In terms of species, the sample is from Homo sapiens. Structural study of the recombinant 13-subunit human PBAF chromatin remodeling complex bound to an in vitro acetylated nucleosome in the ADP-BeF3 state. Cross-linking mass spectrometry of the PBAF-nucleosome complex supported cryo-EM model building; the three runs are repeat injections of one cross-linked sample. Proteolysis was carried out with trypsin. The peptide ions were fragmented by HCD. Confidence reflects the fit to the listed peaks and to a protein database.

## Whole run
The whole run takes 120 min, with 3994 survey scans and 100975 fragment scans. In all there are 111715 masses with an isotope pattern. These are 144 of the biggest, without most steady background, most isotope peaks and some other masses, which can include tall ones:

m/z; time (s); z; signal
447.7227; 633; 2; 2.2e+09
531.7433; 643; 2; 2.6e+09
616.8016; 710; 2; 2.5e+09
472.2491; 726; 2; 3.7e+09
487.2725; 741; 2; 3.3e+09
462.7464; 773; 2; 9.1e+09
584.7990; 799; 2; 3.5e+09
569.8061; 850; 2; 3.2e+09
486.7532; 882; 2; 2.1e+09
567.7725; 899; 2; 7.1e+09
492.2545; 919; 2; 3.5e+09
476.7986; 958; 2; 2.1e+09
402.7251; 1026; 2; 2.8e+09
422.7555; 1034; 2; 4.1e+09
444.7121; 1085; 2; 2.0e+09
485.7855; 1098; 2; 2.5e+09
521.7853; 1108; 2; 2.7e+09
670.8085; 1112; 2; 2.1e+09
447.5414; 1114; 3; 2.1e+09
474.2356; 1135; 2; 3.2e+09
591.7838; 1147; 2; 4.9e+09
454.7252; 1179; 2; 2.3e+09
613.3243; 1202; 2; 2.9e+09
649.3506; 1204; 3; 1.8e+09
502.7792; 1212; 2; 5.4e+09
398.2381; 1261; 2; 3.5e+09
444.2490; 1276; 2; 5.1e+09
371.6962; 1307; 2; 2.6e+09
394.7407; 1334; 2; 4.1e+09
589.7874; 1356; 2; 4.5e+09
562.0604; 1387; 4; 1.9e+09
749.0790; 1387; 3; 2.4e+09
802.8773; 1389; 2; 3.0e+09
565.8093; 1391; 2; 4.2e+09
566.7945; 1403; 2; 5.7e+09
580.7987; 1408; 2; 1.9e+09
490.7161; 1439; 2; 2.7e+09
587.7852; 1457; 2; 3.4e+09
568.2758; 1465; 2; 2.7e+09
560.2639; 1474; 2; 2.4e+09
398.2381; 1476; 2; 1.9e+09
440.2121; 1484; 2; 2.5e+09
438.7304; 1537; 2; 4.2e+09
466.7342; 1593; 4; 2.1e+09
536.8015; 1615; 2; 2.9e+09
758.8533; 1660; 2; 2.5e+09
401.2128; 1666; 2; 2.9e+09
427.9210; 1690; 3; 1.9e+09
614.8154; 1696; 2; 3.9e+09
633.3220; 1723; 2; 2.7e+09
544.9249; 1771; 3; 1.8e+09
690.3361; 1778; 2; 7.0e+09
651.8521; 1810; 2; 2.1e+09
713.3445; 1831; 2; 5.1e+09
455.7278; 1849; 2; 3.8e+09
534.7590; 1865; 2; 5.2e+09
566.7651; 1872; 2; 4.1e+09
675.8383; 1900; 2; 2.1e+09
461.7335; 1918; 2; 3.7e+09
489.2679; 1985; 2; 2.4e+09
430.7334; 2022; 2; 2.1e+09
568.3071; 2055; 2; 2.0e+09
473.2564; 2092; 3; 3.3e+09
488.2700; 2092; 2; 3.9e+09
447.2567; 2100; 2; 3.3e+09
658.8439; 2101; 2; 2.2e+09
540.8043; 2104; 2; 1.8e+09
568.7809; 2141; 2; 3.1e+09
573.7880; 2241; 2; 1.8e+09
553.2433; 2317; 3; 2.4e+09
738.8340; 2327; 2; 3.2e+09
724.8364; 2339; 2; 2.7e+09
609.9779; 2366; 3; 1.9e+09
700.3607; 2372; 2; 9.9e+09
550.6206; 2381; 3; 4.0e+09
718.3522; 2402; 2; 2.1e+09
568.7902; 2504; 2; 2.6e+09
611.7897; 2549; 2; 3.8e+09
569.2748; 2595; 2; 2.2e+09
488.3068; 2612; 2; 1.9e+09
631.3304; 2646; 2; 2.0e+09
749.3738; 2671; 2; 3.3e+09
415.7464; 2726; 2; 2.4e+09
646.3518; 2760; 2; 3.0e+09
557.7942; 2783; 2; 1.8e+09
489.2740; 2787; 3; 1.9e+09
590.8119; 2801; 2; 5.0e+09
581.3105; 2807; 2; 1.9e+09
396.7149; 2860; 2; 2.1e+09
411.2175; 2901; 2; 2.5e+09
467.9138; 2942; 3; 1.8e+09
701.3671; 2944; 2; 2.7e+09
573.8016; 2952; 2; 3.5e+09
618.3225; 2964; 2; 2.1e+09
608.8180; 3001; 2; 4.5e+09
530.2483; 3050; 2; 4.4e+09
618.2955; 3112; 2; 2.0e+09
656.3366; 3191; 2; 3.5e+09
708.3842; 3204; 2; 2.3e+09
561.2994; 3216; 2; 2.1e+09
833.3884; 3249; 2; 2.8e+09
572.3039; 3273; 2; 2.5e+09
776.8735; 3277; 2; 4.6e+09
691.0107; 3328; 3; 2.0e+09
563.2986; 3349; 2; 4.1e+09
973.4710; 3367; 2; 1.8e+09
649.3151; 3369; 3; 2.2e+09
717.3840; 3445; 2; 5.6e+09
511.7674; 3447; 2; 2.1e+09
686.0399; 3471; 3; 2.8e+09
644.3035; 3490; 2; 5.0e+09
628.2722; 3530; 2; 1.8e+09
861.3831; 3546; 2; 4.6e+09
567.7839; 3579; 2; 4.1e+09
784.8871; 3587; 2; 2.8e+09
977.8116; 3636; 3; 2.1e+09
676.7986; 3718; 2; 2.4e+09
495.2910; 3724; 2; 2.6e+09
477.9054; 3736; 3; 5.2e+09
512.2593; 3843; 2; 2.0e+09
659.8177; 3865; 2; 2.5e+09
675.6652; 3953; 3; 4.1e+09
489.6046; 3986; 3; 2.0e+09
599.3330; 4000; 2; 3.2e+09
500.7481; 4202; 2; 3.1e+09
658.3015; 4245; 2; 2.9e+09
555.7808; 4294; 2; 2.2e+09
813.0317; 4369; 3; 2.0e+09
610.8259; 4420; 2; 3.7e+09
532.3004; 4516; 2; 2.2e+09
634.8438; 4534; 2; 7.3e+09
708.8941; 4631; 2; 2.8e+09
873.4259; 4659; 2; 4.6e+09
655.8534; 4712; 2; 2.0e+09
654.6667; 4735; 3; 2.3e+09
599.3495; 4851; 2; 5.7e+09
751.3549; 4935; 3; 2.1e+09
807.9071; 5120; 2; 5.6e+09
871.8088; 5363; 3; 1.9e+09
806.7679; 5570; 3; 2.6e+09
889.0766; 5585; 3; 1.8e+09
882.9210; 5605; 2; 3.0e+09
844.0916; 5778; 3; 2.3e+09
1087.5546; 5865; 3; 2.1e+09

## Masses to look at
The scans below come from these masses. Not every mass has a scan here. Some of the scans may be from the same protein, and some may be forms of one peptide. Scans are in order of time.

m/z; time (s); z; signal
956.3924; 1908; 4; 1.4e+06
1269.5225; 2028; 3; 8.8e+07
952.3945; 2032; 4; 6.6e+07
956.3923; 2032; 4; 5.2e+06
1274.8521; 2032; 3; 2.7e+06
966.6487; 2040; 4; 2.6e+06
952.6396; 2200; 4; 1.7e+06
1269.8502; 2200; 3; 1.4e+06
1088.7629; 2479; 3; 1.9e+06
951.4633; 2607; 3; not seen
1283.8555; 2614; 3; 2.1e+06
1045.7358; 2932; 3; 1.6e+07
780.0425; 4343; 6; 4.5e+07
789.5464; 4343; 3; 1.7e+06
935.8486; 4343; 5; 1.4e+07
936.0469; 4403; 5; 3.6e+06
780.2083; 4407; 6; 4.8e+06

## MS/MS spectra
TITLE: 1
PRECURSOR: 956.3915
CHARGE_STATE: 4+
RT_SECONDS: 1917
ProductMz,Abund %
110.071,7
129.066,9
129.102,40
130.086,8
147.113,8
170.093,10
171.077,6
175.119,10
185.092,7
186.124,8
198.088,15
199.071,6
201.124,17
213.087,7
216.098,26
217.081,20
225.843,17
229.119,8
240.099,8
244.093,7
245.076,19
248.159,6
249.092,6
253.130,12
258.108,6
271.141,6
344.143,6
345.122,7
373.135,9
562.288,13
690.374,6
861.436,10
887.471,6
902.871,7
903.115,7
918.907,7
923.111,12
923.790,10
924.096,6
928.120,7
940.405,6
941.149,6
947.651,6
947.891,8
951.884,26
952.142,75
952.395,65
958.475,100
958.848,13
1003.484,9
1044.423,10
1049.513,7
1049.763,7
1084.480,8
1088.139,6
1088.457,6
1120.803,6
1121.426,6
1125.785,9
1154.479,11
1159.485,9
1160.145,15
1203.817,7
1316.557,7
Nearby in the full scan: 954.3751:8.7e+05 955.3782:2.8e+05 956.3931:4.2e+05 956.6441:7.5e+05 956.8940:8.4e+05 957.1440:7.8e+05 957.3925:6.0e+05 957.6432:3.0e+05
Ion assignments: 952.14 parent-NH3(4+) | 952.40 parent-NH3(4+) isotope | 129.10 y1-H2O | 216.10 b3 | 951.88 parent-H2O(4+) | 198.09 b3-H2O | 562.29 y5 | 253.13 y4(2+) | 1044.42 y28(3+) | 861.44 y8 | 373.14 int DEQ | 130.09 y1-NH3 | 147.11 y1 | 1084.48 y20(2+) | 918.91 y17(2+) | 1049.51 y10 | 345.12 b4-H2O | 248.16 y2 | 690.37 y6 | 344.14 int DLD
Top hit: GGTM[Oxidation]TDLDEQEDESMETTGKDEDENSTGNKGEQTK
Reliability: tentative
Not ruled out: GGTMTDLDEQEDESM[Oxidation]ETTGKDEDENSTGNKGEQTK - doubtful
Protein: SWI/SNF complex subunit SMARCC2 (SMARCC2, Q8TAQ2)

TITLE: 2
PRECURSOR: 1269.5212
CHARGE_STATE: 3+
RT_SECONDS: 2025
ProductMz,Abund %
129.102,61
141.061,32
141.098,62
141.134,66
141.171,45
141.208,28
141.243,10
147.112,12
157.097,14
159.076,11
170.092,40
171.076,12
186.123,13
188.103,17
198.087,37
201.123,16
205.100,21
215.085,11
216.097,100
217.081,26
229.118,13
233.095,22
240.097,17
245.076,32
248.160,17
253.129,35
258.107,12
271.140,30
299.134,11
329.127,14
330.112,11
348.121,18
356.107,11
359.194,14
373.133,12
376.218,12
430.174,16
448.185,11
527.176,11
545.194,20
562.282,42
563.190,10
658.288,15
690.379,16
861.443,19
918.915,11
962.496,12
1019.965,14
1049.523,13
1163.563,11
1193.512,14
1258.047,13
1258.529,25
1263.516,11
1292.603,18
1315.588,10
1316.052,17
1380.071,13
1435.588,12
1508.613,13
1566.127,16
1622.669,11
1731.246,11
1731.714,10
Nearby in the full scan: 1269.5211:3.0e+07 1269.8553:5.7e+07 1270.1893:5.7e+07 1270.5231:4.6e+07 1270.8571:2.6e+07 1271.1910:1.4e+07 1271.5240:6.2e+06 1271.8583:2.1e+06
Ion assignments: 216.10 b3 | 129.10 y1-H2O | 562.28 y5 | 198.09 b3-H2O | 245.08 int DE | 217.08 int TD | 233.10 int TM | 205.10 int TM-CO | 545.19 b6-H2O | 861.44 y8 | 1292.60 y12 | 348.12 int MTD | 248.16 y2 | 240.10 int EQ-H2O | 188.10 a3 | 690.38 y6 | 201.12 int DL-CO | 430.17 b5-H2O | 1566.13 y28(2+) | 658.29 b7-H2O | 1019.97 y19(2+) | 1193.51 y22(2+) | 359.19 y3-NH3 | 329.13 b4-H2O | 1508.61 y27(2+) | 1258.05 y23(2+) | 1049.52 y10 | 186.12 int GK | 229.12 int DL | 1380.07 y25(2+) | 1435.59 y26-NH3(2+) | 258.11 int EQ | 376.22 y3 | 373.13 int DEQ | 147.11 y1 | 962.50 y9 | 330.11 int MTD-H2O | 1163.56 y11 | 1622.67 y29(2+) | 159.08 int GT | 1263.52 parent-H2O(3+) | 215.09 int TM-H2O | 448.19 b5 | 918.92 y17(2+)
Top hit: GGTMTDLDEQEDESMETTGKDEDENSTGNKGEQTK
Reliability: confident
Protein: SWI/SNF complex subunit SMARCC2 (SMARCC2, Q8TAQ2)

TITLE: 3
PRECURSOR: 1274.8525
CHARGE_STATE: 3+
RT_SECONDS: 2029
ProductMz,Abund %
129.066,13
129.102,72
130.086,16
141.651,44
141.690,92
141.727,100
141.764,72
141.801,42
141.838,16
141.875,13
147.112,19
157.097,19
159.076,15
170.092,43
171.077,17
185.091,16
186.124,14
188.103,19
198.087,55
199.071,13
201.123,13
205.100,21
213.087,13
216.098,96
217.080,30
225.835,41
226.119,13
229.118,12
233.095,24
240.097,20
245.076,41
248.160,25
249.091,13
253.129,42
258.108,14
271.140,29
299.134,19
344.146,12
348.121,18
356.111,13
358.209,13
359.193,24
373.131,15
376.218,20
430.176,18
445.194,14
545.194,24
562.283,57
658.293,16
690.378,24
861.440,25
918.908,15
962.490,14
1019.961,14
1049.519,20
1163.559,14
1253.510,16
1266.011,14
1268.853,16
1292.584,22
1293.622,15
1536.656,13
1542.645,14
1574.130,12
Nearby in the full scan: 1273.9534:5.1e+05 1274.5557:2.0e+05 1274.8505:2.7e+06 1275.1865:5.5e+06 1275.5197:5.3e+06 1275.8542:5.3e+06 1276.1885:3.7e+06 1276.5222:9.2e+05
Relative to scan 2, the neutral mass is about 15.99 Da heavier. Shared peaks include scan 2's y5, y6, y8, y9, y10, y11, y17(2+) and y19(2+). Moved by the same mass, divided by the ion's charge: that scan's y28(2+) to 1574.13.
Ion assignments: 216.10 b3 | 129.10 y1-H2O | 562.28 y5 | 198.09 b3-H2O | 861.44 y8 | 248.16 y2 | 359.19 y3-NH3 | 545.19 b6-H2O | 690.38 y6 | 1049.52 y10 | 376.22 y3 | 188.10 a3 | 147.11 y1 | 348.12 int MTD | 430.18 b5-H2O | 130.09 y1-NH3 | 658.29 b7-H2O | 1268.85 parent-H2O(3+) | 918.91 y17(2+) | 373.13 int DEQ | 1163.56 y11 | 1019.96 y19(2+) | 445.19 int TDLD | 962.49 y9 | 1536.66 y14 | 358.21 y3-H2O | 344.15 int DLD | 1574.13 y28(2+)
Top hit: GGTMTDLDEQEDESM[Oxidation]ETTGKDEDENSTGNKGEQTK
Reliability: fairly confident
Protein: SWI/SNF complex subunit SMARCC2 (SMARCC2, Q8TAQ2)

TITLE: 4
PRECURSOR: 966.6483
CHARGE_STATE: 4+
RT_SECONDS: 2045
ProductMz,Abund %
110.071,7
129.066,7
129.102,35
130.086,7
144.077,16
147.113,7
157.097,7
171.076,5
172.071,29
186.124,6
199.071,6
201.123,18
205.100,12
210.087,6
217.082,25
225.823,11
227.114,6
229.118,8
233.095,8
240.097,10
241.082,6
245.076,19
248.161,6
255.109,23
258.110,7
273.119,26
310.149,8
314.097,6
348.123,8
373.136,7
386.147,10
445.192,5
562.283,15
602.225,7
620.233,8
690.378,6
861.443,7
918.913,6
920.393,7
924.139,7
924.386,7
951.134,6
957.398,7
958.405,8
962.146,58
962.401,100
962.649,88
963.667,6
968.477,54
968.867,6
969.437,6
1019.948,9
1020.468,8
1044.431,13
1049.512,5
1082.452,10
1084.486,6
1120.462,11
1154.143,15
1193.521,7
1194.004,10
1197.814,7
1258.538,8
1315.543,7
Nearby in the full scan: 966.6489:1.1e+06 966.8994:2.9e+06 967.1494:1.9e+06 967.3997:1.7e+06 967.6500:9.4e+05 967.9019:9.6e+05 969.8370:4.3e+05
Relative to scan 2, the neutral mass is about 57.02 Da heavier. Recurring here: that scan's y2, y5, y6, y8, y10, y17(2+), y19(2+) and y22(2+). Moved by the same mass: that scan's b3 to 273.12.
Ion assignments: 962.40 parent-NH3(4+) | 962.65 parent-NH3(4+) isotope | 962.15 parent-H2O(4+) | 129.10 y1-H2O | 172.07 b2 | 273.12 b3 | 217.08 int TD | 255.11 b3-H2O | 245.08 int DE | 201.12 int DL-CO | 144.08 a2 | 1154.14 y31(3+) | 562.28 y5 | 1044.43 y28(3+) | 205.10 int TM-CO | 1120.46 b31(3+) | 386.15 b4-H2O | 240.10 int EQ-H2O | 1019.95 y19(2+) | 620.23 b6 | 233.10 int TM | 348.12 int MTD | 229.12 int DL | 147.11 y1 | 920.39 y25(3+) | 1193.52 y22(2+) | 130.09 y1-NH3 | 1315.54 y24(2+) | 1197.81 y32(3+) | 861.44 y8 | 602.23 b6-H2O | 373.14 int DEQ | 258.11 int EQ | 969.44 y18(2+) | 690.38 y6 | 199.07 int TD-H2O | 186.12 int GK | 918.91 y17(2+) | 1084.49 y20(2+) | 248.16 y2 | 445.19 int TDLD | 1049.51 y10
Top hit: [Carbamidomethyl]-GGTMTDLDEQEDESMETTGKDEDENSTGNKGEQTK
Reliability: leaning
Protein: SWI/SNF complex subunit SMARCC2 (SMARCC2, Q8TAQ2), if the peptide is right

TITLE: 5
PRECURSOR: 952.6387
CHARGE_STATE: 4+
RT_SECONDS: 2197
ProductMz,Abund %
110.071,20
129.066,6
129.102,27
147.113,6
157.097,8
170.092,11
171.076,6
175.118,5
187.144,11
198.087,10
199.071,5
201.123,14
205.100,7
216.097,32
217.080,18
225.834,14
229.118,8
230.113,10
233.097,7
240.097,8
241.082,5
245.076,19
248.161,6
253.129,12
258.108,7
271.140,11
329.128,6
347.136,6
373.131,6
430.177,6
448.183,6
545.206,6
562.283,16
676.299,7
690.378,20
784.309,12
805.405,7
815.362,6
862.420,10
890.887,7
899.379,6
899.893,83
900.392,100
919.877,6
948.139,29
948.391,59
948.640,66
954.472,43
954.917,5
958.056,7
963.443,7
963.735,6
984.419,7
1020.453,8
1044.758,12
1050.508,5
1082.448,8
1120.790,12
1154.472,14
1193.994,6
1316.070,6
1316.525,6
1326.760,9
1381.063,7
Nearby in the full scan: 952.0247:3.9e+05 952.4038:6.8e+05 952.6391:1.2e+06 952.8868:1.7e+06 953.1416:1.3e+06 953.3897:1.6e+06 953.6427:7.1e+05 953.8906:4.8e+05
Relative to scan 2, this peptide measures about 0.98 Da heavier. Shared peaks include scan 2's b3, b5, y1, y2, y5 and y6. Shifted by that mass, divided by the ion's charge: that scan's y8 to 862.42, y10 to 1050.51, y19(2+) to 1020.45, y22(2+) to 1193.99.
Ion assignments: 948.64 parent-NH3(4+) isotope | 948.39 parent-NH3(4+) | 216.10 b3 | 948.14 parent-H2O(4+) | 129.10 y1-H2O | 690.38 y6 | 562.28 y5 | 1154.47 y31(3+) | 1044.76 y28(3+) | 1120.79 y30(3+) | 862.42 y8 | 198.09 b3-H2O | 1082.45 y29(3+) | 1020.45 y19(2+) | 890.89 y16(2+) | 805.41 y7 | 676.30 b7 | 147.11 y1 | 448.18 b5 | 1193.99 y22(2+) | 347.14 b4 | 329.13 b4-H2O | 248.16 y2 | 430.18 b5-H2O | 545.21 b6-H2O | 1050.51 y10
Top hit: GGTMTDLDEQEDESMETTGKDEDENSTGN[Deamidated]KGEQTK
Reliability: fairly confident
Protein: SWI/SNF complex subunit SMARCC2 (SMARCC2, Q8TAQ2)

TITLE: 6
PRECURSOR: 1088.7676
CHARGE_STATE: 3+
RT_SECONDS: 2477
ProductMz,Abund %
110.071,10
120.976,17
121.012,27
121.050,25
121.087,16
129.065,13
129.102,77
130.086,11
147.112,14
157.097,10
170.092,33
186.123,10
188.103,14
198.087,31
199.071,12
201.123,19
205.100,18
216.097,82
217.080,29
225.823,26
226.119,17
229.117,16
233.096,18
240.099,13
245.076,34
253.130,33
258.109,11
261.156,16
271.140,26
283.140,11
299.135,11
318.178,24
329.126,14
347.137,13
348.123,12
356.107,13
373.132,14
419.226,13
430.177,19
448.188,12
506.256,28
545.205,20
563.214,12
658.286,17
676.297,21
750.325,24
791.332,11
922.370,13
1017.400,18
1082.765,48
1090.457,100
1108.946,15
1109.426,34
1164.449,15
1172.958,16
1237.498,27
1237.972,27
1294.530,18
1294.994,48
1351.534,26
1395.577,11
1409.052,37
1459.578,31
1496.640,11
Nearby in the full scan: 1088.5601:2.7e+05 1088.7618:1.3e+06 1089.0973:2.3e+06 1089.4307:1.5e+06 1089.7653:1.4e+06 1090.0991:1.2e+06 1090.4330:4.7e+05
Relative to scan 5, the neutral mass is about 543.24 Da lighter. Shared peaks include scan 5's b3, b4, b5, b7 and y1. Moved by the same mass, divided by the ion's charge: scan 5's y22(2+) to 922.37 (y17(2+) here).
Ion assignments: 216.10 b3 | 129.10 y1-H2O | 1294.99 y23(2+) | 1082.77 parent-H2O(3+) | 1409.05 y25(2+) | 245.08 int DE | 1109.43 y10 | 198.09 b3-H2O | 1459.58 y26(2+) | 217.08 int TD | 506.26 y5 | 1237.50 y11 | 1351.53 y24(2+) | 750.33 y7 | 318.18 y3 | 676.30 b7 | 545.21 b6-H2O | 430.18 b5-H2O | 201.12 int DL-CO | 1294.53 y12 | 205.10 int TM-CO | 233.10 int TM | 658.29 b7-H2O | 1172.96 y21(2+) | 261.16 y2 | 229.12 int DL | 1164.45 y21-NH3(2+) | 1108.95 y20(2+) | 329.13 b4-H2O | 147.11 y1 | 188.10 a3 | 373.13 int DEQ | 240.10 int EQ-H2O | 419.23 y4 | 922.37 y17(2+) | 347.14 b4 | 448.19 b5 | 563.21 b6 | 199.07 int TD-H2O | 348.12 int MTD | 1395.58 y13 | 1496.64 y14 | 258.11 int EQ | 791.33 b8 | 130.09 y1-NH3 | 186.12 int GK
Top hit: GGTMTDLDEQEDESMETTGKDEDEN[Deamidated]STGNK
Reliability: fairly confident
Protein: SWI/SNF complex subunit SMARCC2 (SMARCC2, Q8TAQ2)

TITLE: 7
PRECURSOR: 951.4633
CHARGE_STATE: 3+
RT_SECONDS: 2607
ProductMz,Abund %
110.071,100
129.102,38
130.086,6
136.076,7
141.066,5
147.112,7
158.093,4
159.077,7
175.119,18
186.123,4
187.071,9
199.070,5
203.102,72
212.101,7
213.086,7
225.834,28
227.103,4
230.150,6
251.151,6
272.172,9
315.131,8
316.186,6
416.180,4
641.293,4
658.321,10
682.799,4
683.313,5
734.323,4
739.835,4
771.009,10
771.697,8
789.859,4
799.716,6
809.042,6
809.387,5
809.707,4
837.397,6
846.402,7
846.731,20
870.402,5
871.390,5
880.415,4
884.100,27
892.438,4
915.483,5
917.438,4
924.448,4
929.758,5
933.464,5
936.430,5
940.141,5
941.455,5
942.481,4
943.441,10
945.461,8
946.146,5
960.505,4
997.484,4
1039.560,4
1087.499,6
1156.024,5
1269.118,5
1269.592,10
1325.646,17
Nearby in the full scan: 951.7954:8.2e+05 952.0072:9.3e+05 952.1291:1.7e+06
Ion assignments: 110.07 imm. H | 203.10 y2 | 1325.65 b23(2+) | 658.32 b6 | 187.07 b2 | 945.46 parent-H2O(3+) | 315.13 b3 | 213.09 int PD | 159.08 a2 | 212.10 int NP | 230.15 int TK | 251.15 int LH | 1087.50 b19(2+) | 316.19 y3 | 870.40 b8 | 1156.02 b20(2+) | 1269.12 b22(2+) | 641.29 b6-NH3 | 416.18 b4 | 682.80 b12(2+) | 739.84 b13(2+)
Top hit: GEQTKNPDLHEDNVTEQTHHIIIPS
Reliability: fairly confident
Protein: SWI/SNF complex subunit SMARCC2 (SMARCC2, Q8TAQ2)

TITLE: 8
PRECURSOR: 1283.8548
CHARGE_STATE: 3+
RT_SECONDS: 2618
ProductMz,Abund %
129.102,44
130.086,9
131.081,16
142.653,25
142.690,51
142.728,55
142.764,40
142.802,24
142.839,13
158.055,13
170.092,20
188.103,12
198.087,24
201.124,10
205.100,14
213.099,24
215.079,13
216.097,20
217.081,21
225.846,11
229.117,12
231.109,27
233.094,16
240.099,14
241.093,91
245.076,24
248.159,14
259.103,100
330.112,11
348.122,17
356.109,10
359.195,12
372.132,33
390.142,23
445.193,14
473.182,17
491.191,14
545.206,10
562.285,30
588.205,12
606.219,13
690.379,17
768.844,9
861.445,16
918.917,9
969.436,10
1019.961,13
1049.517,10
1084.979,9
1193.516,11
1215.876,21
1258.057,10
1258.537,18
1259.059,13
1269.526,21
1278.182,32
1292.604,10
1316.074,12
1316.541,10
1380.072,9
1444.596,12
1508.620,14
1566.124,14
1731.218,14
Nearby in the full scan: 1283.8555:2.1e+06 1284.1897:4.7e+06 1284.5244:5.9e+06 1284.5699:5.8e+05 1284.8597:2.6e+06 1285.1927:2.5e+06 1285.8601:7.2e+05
Against scan 2, this peptide measures about 43.00 Da heavier. Shared peaks include that scan's y12, y17(2+), y19(2+), y22(2+), y23(2+), y25(2+), y27(2+) and y28(2+). Shifted by that mass: scan 2's b3 to 259.10, b5 to 491.19.
Ion assignments: 259.10 b3 | 241.09 b3-H2O | 129.10 y1-H2O | 372.13 b4-H2O | 1278.18 parent-NH3(3+) | 562.29 y5 | 231.11 a3 | 245.08 int DE | 390.14 b4 | 217.08 int TD | 690.38 y6 | 473.18 b5-H2O | 348.12 int MTD | 233.09 int TM | 861.45 y8 | 1566.12 y28(2+) | 205.10 int TM-CO | 1508.62 y27(2+) | 248.16 y2 | 491.19 b5 | 445.19 int TDLD | 606.22 b6 | 158.06 b2 | 1019.96 y19(2+) | 588.21 b6-H2O | 359.20 y3-NH3 | 229.12 int DL | 330.11 int MTD-H2O | 1193.52 y22(2+) | 201.12 int DL-CO | 1292.60 y12 | 1049.52 y10 | 969.44 y18(2+) | 1258.06 y23(2+) | 768.84 y14(2+) | 918.92 y17(2+) | 1380.07 y25(2+) | 130.09 y1-NH3
Top hit: [Carbamyl]-GGTMTDLDEQEDESMETTGKDEDENSTGNKGEQTK
Reliability: fairly confident
Protein: SWI/SNF complex subunit SMARCC2 (SMARCC2, Q8TAQ2)

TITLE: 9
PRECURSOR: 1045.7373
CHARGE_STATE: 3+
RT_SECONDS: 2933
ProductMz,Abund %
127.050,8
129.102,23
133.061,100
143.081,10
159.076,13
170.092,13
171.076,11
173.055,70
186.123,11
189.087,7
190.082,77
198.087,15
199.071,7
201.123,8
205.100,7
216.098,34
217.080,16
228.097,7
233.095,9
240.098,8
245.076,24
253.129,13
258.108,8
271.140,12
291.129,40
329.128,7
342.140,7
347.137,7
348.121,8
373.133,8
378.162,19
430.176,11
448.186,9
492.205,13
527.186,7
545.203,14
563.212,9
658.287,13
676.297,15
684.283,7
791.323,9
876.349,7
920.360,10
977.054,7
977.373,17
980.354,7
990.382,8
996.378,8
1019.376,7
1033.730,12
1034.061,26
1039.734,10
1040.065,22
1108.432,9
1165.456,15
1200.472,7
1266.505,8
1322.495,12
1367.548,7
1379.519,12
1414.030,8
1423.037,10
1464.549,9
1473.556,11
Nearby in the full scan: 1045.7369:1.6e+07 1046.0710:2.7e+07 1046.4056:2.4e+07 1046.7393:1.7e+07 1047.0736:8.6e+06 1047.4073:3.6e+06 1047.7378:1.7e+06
Against scan 2, the neutral mass is about 671.35 Da lighter. Shared peaks include scan 2's b3 and b5. Moved by the same mass, divided by the ion's charge: scan 2's y10 to 378.16 (y4 here), y11 to 492.21 (y5 here), y19(2+) to 684.28 (y13(2+) here).
Ion assignments: 133.06 y1 | 190.08 y2 | 173.06 y2-NH3 | 291.13 y3 | 216.10 b3 | 245.08 int DE | 1040.07 parent-NH3(3+) | 378.16 y4 | 217.08 int TD | 676.30 b7 | 198.09 b3-H2O | 1165.46 y11 | 545.20 b6-H2O | 492.21 y5 | 159.08 int GT | 658.29 b7-H2O | 1322.50 b24(2+) | 1379.52 b25(2+) | 171.08 int ST-H2O | 1473.56 b27(2+) | 430.18 b5-H2O | 186.12 int GK | 1423.04 b26(2+) | 1039.73 parent-H2O(3+) | 920.36 b9 | 1108.43 y10 | 233.10 int TM | 1464.55 b27-H2O(2+) | 563.21 b6 | 791.32 b8 | 448.19 b5 | 373.13 int DEQ | 348.12 int MTD | 240.10 int EQ-H2O | 1266.51 y12 | 258.11 int EQ | 1414.03 b26-H2O(2+) | 329.13 b4-H2O | 1200.47 b22(2+) | 684.28 y13(2+) | 199.07 int TD-H2O | 1367.55 y13 | 189.09 int ST | 347.14 b4 | 205.10 int TM-CO | 980.35 y9
Top hit: GGTMTDLDEQEDESMETTGKDEDENSTGN
Reliability: confident
Protein: SWI/SNF complex subunit SMARCC2 (SMARCC2, Q8TAQ2)

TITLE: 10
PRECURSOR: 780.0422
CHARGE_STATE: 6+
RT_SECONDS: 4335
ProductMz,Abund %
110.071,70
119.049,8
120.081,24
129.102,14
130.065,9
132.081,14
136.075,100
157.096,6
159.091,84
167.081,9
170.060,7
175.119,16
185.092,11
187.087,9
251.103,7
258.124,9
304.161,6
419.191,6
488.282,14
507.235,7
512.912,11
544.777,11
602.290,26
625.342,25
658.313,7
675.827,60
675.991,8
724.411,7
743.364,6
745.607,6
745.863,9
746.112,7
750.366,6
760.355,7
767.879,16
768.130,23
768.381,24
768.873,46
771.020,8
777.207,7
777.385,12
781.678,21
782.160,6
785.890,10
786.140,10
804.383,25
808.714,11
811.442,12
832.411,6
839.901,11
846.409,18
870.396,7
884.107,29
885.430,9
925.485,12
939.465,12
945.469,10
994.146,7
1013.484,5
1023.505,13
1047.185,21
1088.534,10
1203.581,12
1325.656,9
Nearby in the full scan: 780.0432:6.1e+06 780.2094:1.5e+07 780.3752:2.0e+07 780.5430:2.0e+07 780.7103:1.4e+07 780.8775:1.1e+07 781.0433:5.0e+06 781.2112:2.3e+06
Against scan 7, this peptide measures about 1822.84 Da heavier. Recurring here: that scan's b6, b8 and b23(2+).
Ion assignments: 136.08 imm. Y | 159.09 imm. W | 110.07 imm. H | 675.83 y11(2+) | 768.87 y12(2+) | 884.11 b23(3+) | 602.29 y10(2+) | 804.38 y13(2+) | 625.34 y5 | 120.08 imm. F | 1047.19 b28(3+) | 846.41 b22(3+) | 175.12 y1 | 488.28 y4 | 1023.51 b27(3+) | 1203.58 y10 | 811.44 y7 | 925.49 y8 | 839.90 b15(2+) | 512.91 y12(3+) | 808.71 b21(3+) | 544.78 y9(2+) | 185.09 int PS | 1088.53 y9 | 945.47 b25(3+) | 258.12 int AW | 1325.66 b23(2+) | 167.08 int PS-H2O | 771.02 b20(3+) | 675.99 y17(3+) | 870.40 b8 | 724.41 y6 | 251.10 int SY | 658.31 b6 | 777.21 parent-NH3(6+) | 760.36 y12-NH3(2+) | 304.16 y2 | 157.10 int PS-CO | 419.19 int PSYA | 1013.48 y17(2+)
Top hit: GEQTKNPDLHEDNVTEQTHHIIIPSYAAWFDYNSVHAIER
Reliability: confident
Protein: SWI/SNF complex subunit SMARCC2 (SMARCC2, Q8TAQ2)

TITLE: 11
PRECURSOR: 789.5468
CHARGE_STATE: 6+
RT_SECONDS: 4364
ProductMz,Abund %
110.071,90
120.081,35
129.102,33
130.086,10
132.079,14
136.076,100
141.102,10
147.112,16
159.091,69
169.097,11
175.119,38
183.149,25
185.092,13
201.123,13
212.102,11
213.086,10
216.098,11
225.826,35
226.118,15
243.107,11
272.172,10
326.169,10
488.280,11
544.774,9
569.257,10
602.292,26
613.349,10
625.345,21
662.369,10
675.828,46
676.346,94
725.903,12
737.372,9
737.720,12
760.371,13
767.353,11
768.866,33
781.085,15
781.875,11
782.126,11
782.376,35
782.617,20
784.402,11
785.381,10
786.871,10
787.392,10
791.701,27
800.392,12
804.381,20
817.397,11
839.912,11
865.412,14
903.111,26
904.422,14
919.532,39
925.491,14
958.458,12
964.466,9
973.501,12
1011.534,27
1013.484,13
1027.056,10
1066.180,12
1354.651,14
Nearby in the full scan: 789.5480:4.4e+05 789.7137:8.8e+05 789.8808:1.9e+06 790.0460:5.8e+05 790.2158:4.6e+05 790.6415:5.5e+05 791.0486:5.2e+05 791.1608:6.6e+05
Ion assignments: -
Top hit: unidentified

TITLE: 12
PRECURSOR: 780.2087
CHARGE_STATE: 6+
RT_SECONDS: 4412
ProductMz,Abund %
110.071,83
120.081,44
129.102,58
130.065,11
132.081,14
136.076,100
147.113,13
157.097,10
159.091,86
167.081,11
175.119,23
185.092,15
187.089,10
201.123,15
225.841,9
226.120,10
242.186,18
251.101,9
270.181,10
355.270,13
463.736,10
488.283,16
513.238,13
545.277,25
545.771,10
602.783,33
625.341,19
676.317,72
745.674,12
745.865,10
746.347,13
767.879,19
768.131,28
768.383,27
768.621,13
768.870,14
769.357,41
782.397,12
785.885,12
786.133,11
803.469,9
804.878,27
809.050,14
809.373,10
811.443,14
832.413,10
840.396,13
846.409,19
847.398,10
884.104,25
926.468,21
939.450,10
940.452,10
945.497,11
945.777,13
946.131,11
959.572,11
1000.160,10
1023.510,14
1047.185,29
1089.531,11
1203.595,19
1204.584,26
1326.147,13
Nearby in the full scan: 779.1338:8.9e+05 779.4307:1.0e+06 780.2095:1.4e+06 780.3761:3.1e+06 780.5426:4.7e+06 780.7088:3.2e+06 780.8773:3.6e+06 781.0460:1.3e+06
Compared with scan 10, this peptide measures about 1.00 Da heavier. The peaks in common include scan 10's b22(3+), b23(3+), b27(3+), b28(3+), y1, y4, y5 and y7. Shifted by that mass, divided by the ion's charge: that scan's y8 to 926.47, y9 to 1089.53, y9(2+) to 545.28, y10(2+) to 602.78, y11(2+) to 676.32.
Ion assignments: 136.08 imm. Y | 159.09 imm. W | 110.07 imm. H | 676.32 y11(2+) | 120.08 imm. F | 769.36 y12(2+) | 602.78 y10(2+) | 1047.19 b28(3+) | 804.88 y13(2+) | 884.10 b23(3+) | 545.28 y9(2+) | 175.12 y1 | 926.47 y8 | 625.34 y5 | 846.41 b22(3+) | 488.28 y4 | 201.12 int VT | 185.09 int PS | 811.44 y7 | 1023.51 b27(3+) | 840.40 y14(2+) | 513.24 y12(3+) | 167.08 int PS-H2O | 1089.53 y9 | 157.10 int PS-CO | 463.74 y8(2+) | 1000.16 y25(3+) | 251.10 int SY
Top hit: GEQTKNPDLHEDNVTEQTHHIIIPSYAAWFDYN[Deamidated]SVHAIER
Reliability: fairly confident
Protein: SWI/SNF complex subunit SMARCC2 (SMARCC2, Q8TAQ2)

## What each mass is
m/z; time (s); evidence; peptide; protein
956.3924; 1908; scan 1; GGTM[Oxidation]TDLDEQEDESMETTGKDEDENSTGNKGEQTK (site uncertain); SMARCC2
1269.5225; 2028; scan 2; GGTMTDLDEQEDESMETTGKDEDENSTGNKGEQTK; SMARCC2
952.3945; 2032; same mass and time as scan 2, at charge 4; GGTMTDLDEQEDESMETTGKDEDENSTGNKGEQTK; SMARCC2
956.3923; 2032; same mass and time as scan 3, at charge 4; GGTMTDLDEQEDESM[Oxidation]ETTGKDEDENSTGNKGEQTK; SMARCC2
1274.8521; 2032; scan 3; GGTMTDLDEQEDESM[Oxidation]ETTGKDEDENSTGNKGEQTK; SMARCC2
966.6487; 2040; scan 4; [Carbamidomethyl]-GGTMTDLDEQEDESMETTGKDEDENSTGNKGEQTK (uncertain); SMARCC2, if the peptide is right
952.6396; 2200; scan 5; GGTMTDLDEQEDESMETTGKDEDENSTGN[Deamidated]KGEQTK; SMARCC2
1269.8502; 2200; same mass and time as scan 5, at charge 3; GGTMTDLDEQEDESMETTGKDEDENSTGN[Deamidated]KGEQTK; SMARCC2
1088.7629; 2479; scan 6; GGTMTDLDEQEDESMETTGKDEDEN[Deamidated]STGNK; SMARCC2
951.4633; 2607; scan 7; GEQTKNPDLHEDNVTEQTHHIIIPS; SMARCC2
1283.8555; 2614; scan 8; [Carbamyl]-GGTMTDLDEQEDESMETTGKDEDENSTGNKGEQTK; SMARCC2
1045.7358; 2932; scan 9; GGTMTDLDEQEDESMETTGKDEDENSTGN; SMARCC2
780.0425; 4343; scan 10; GEQTKNPDLHEDNVTEQTHHIIIPSYAAWFDYNSVHAIER; SMARCC2
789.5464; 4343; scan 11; not assigned; -
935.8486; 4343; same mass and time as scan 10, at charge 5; GEQTKNPDLHEDNVTEQTHHIIIPSYAAWFDYNSVHAIER; SMARCC2
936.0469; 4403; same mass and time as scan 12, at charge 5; GEQTKNPDLHEDNVTEQTHHIIIPSYAAWFDYN[Deamidated]SVHAIER; SMARCC2
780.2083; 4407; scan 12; GEQTKNPDLHEDNVTEQTHHIIIPSYAAWFDYN[Deamidated]SVHAIER; SMARCC2

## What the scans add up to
- Scans 1, 2, 3, 5, 6, 7, 8, 9, 10 and 12: 5 peptides of SWI/SNF complex subunit SMARCC2 (SMARCC2, Q8TAQ2). These scans cover residues 374-443 of its 1214 residues. Scan 4 may belong here too.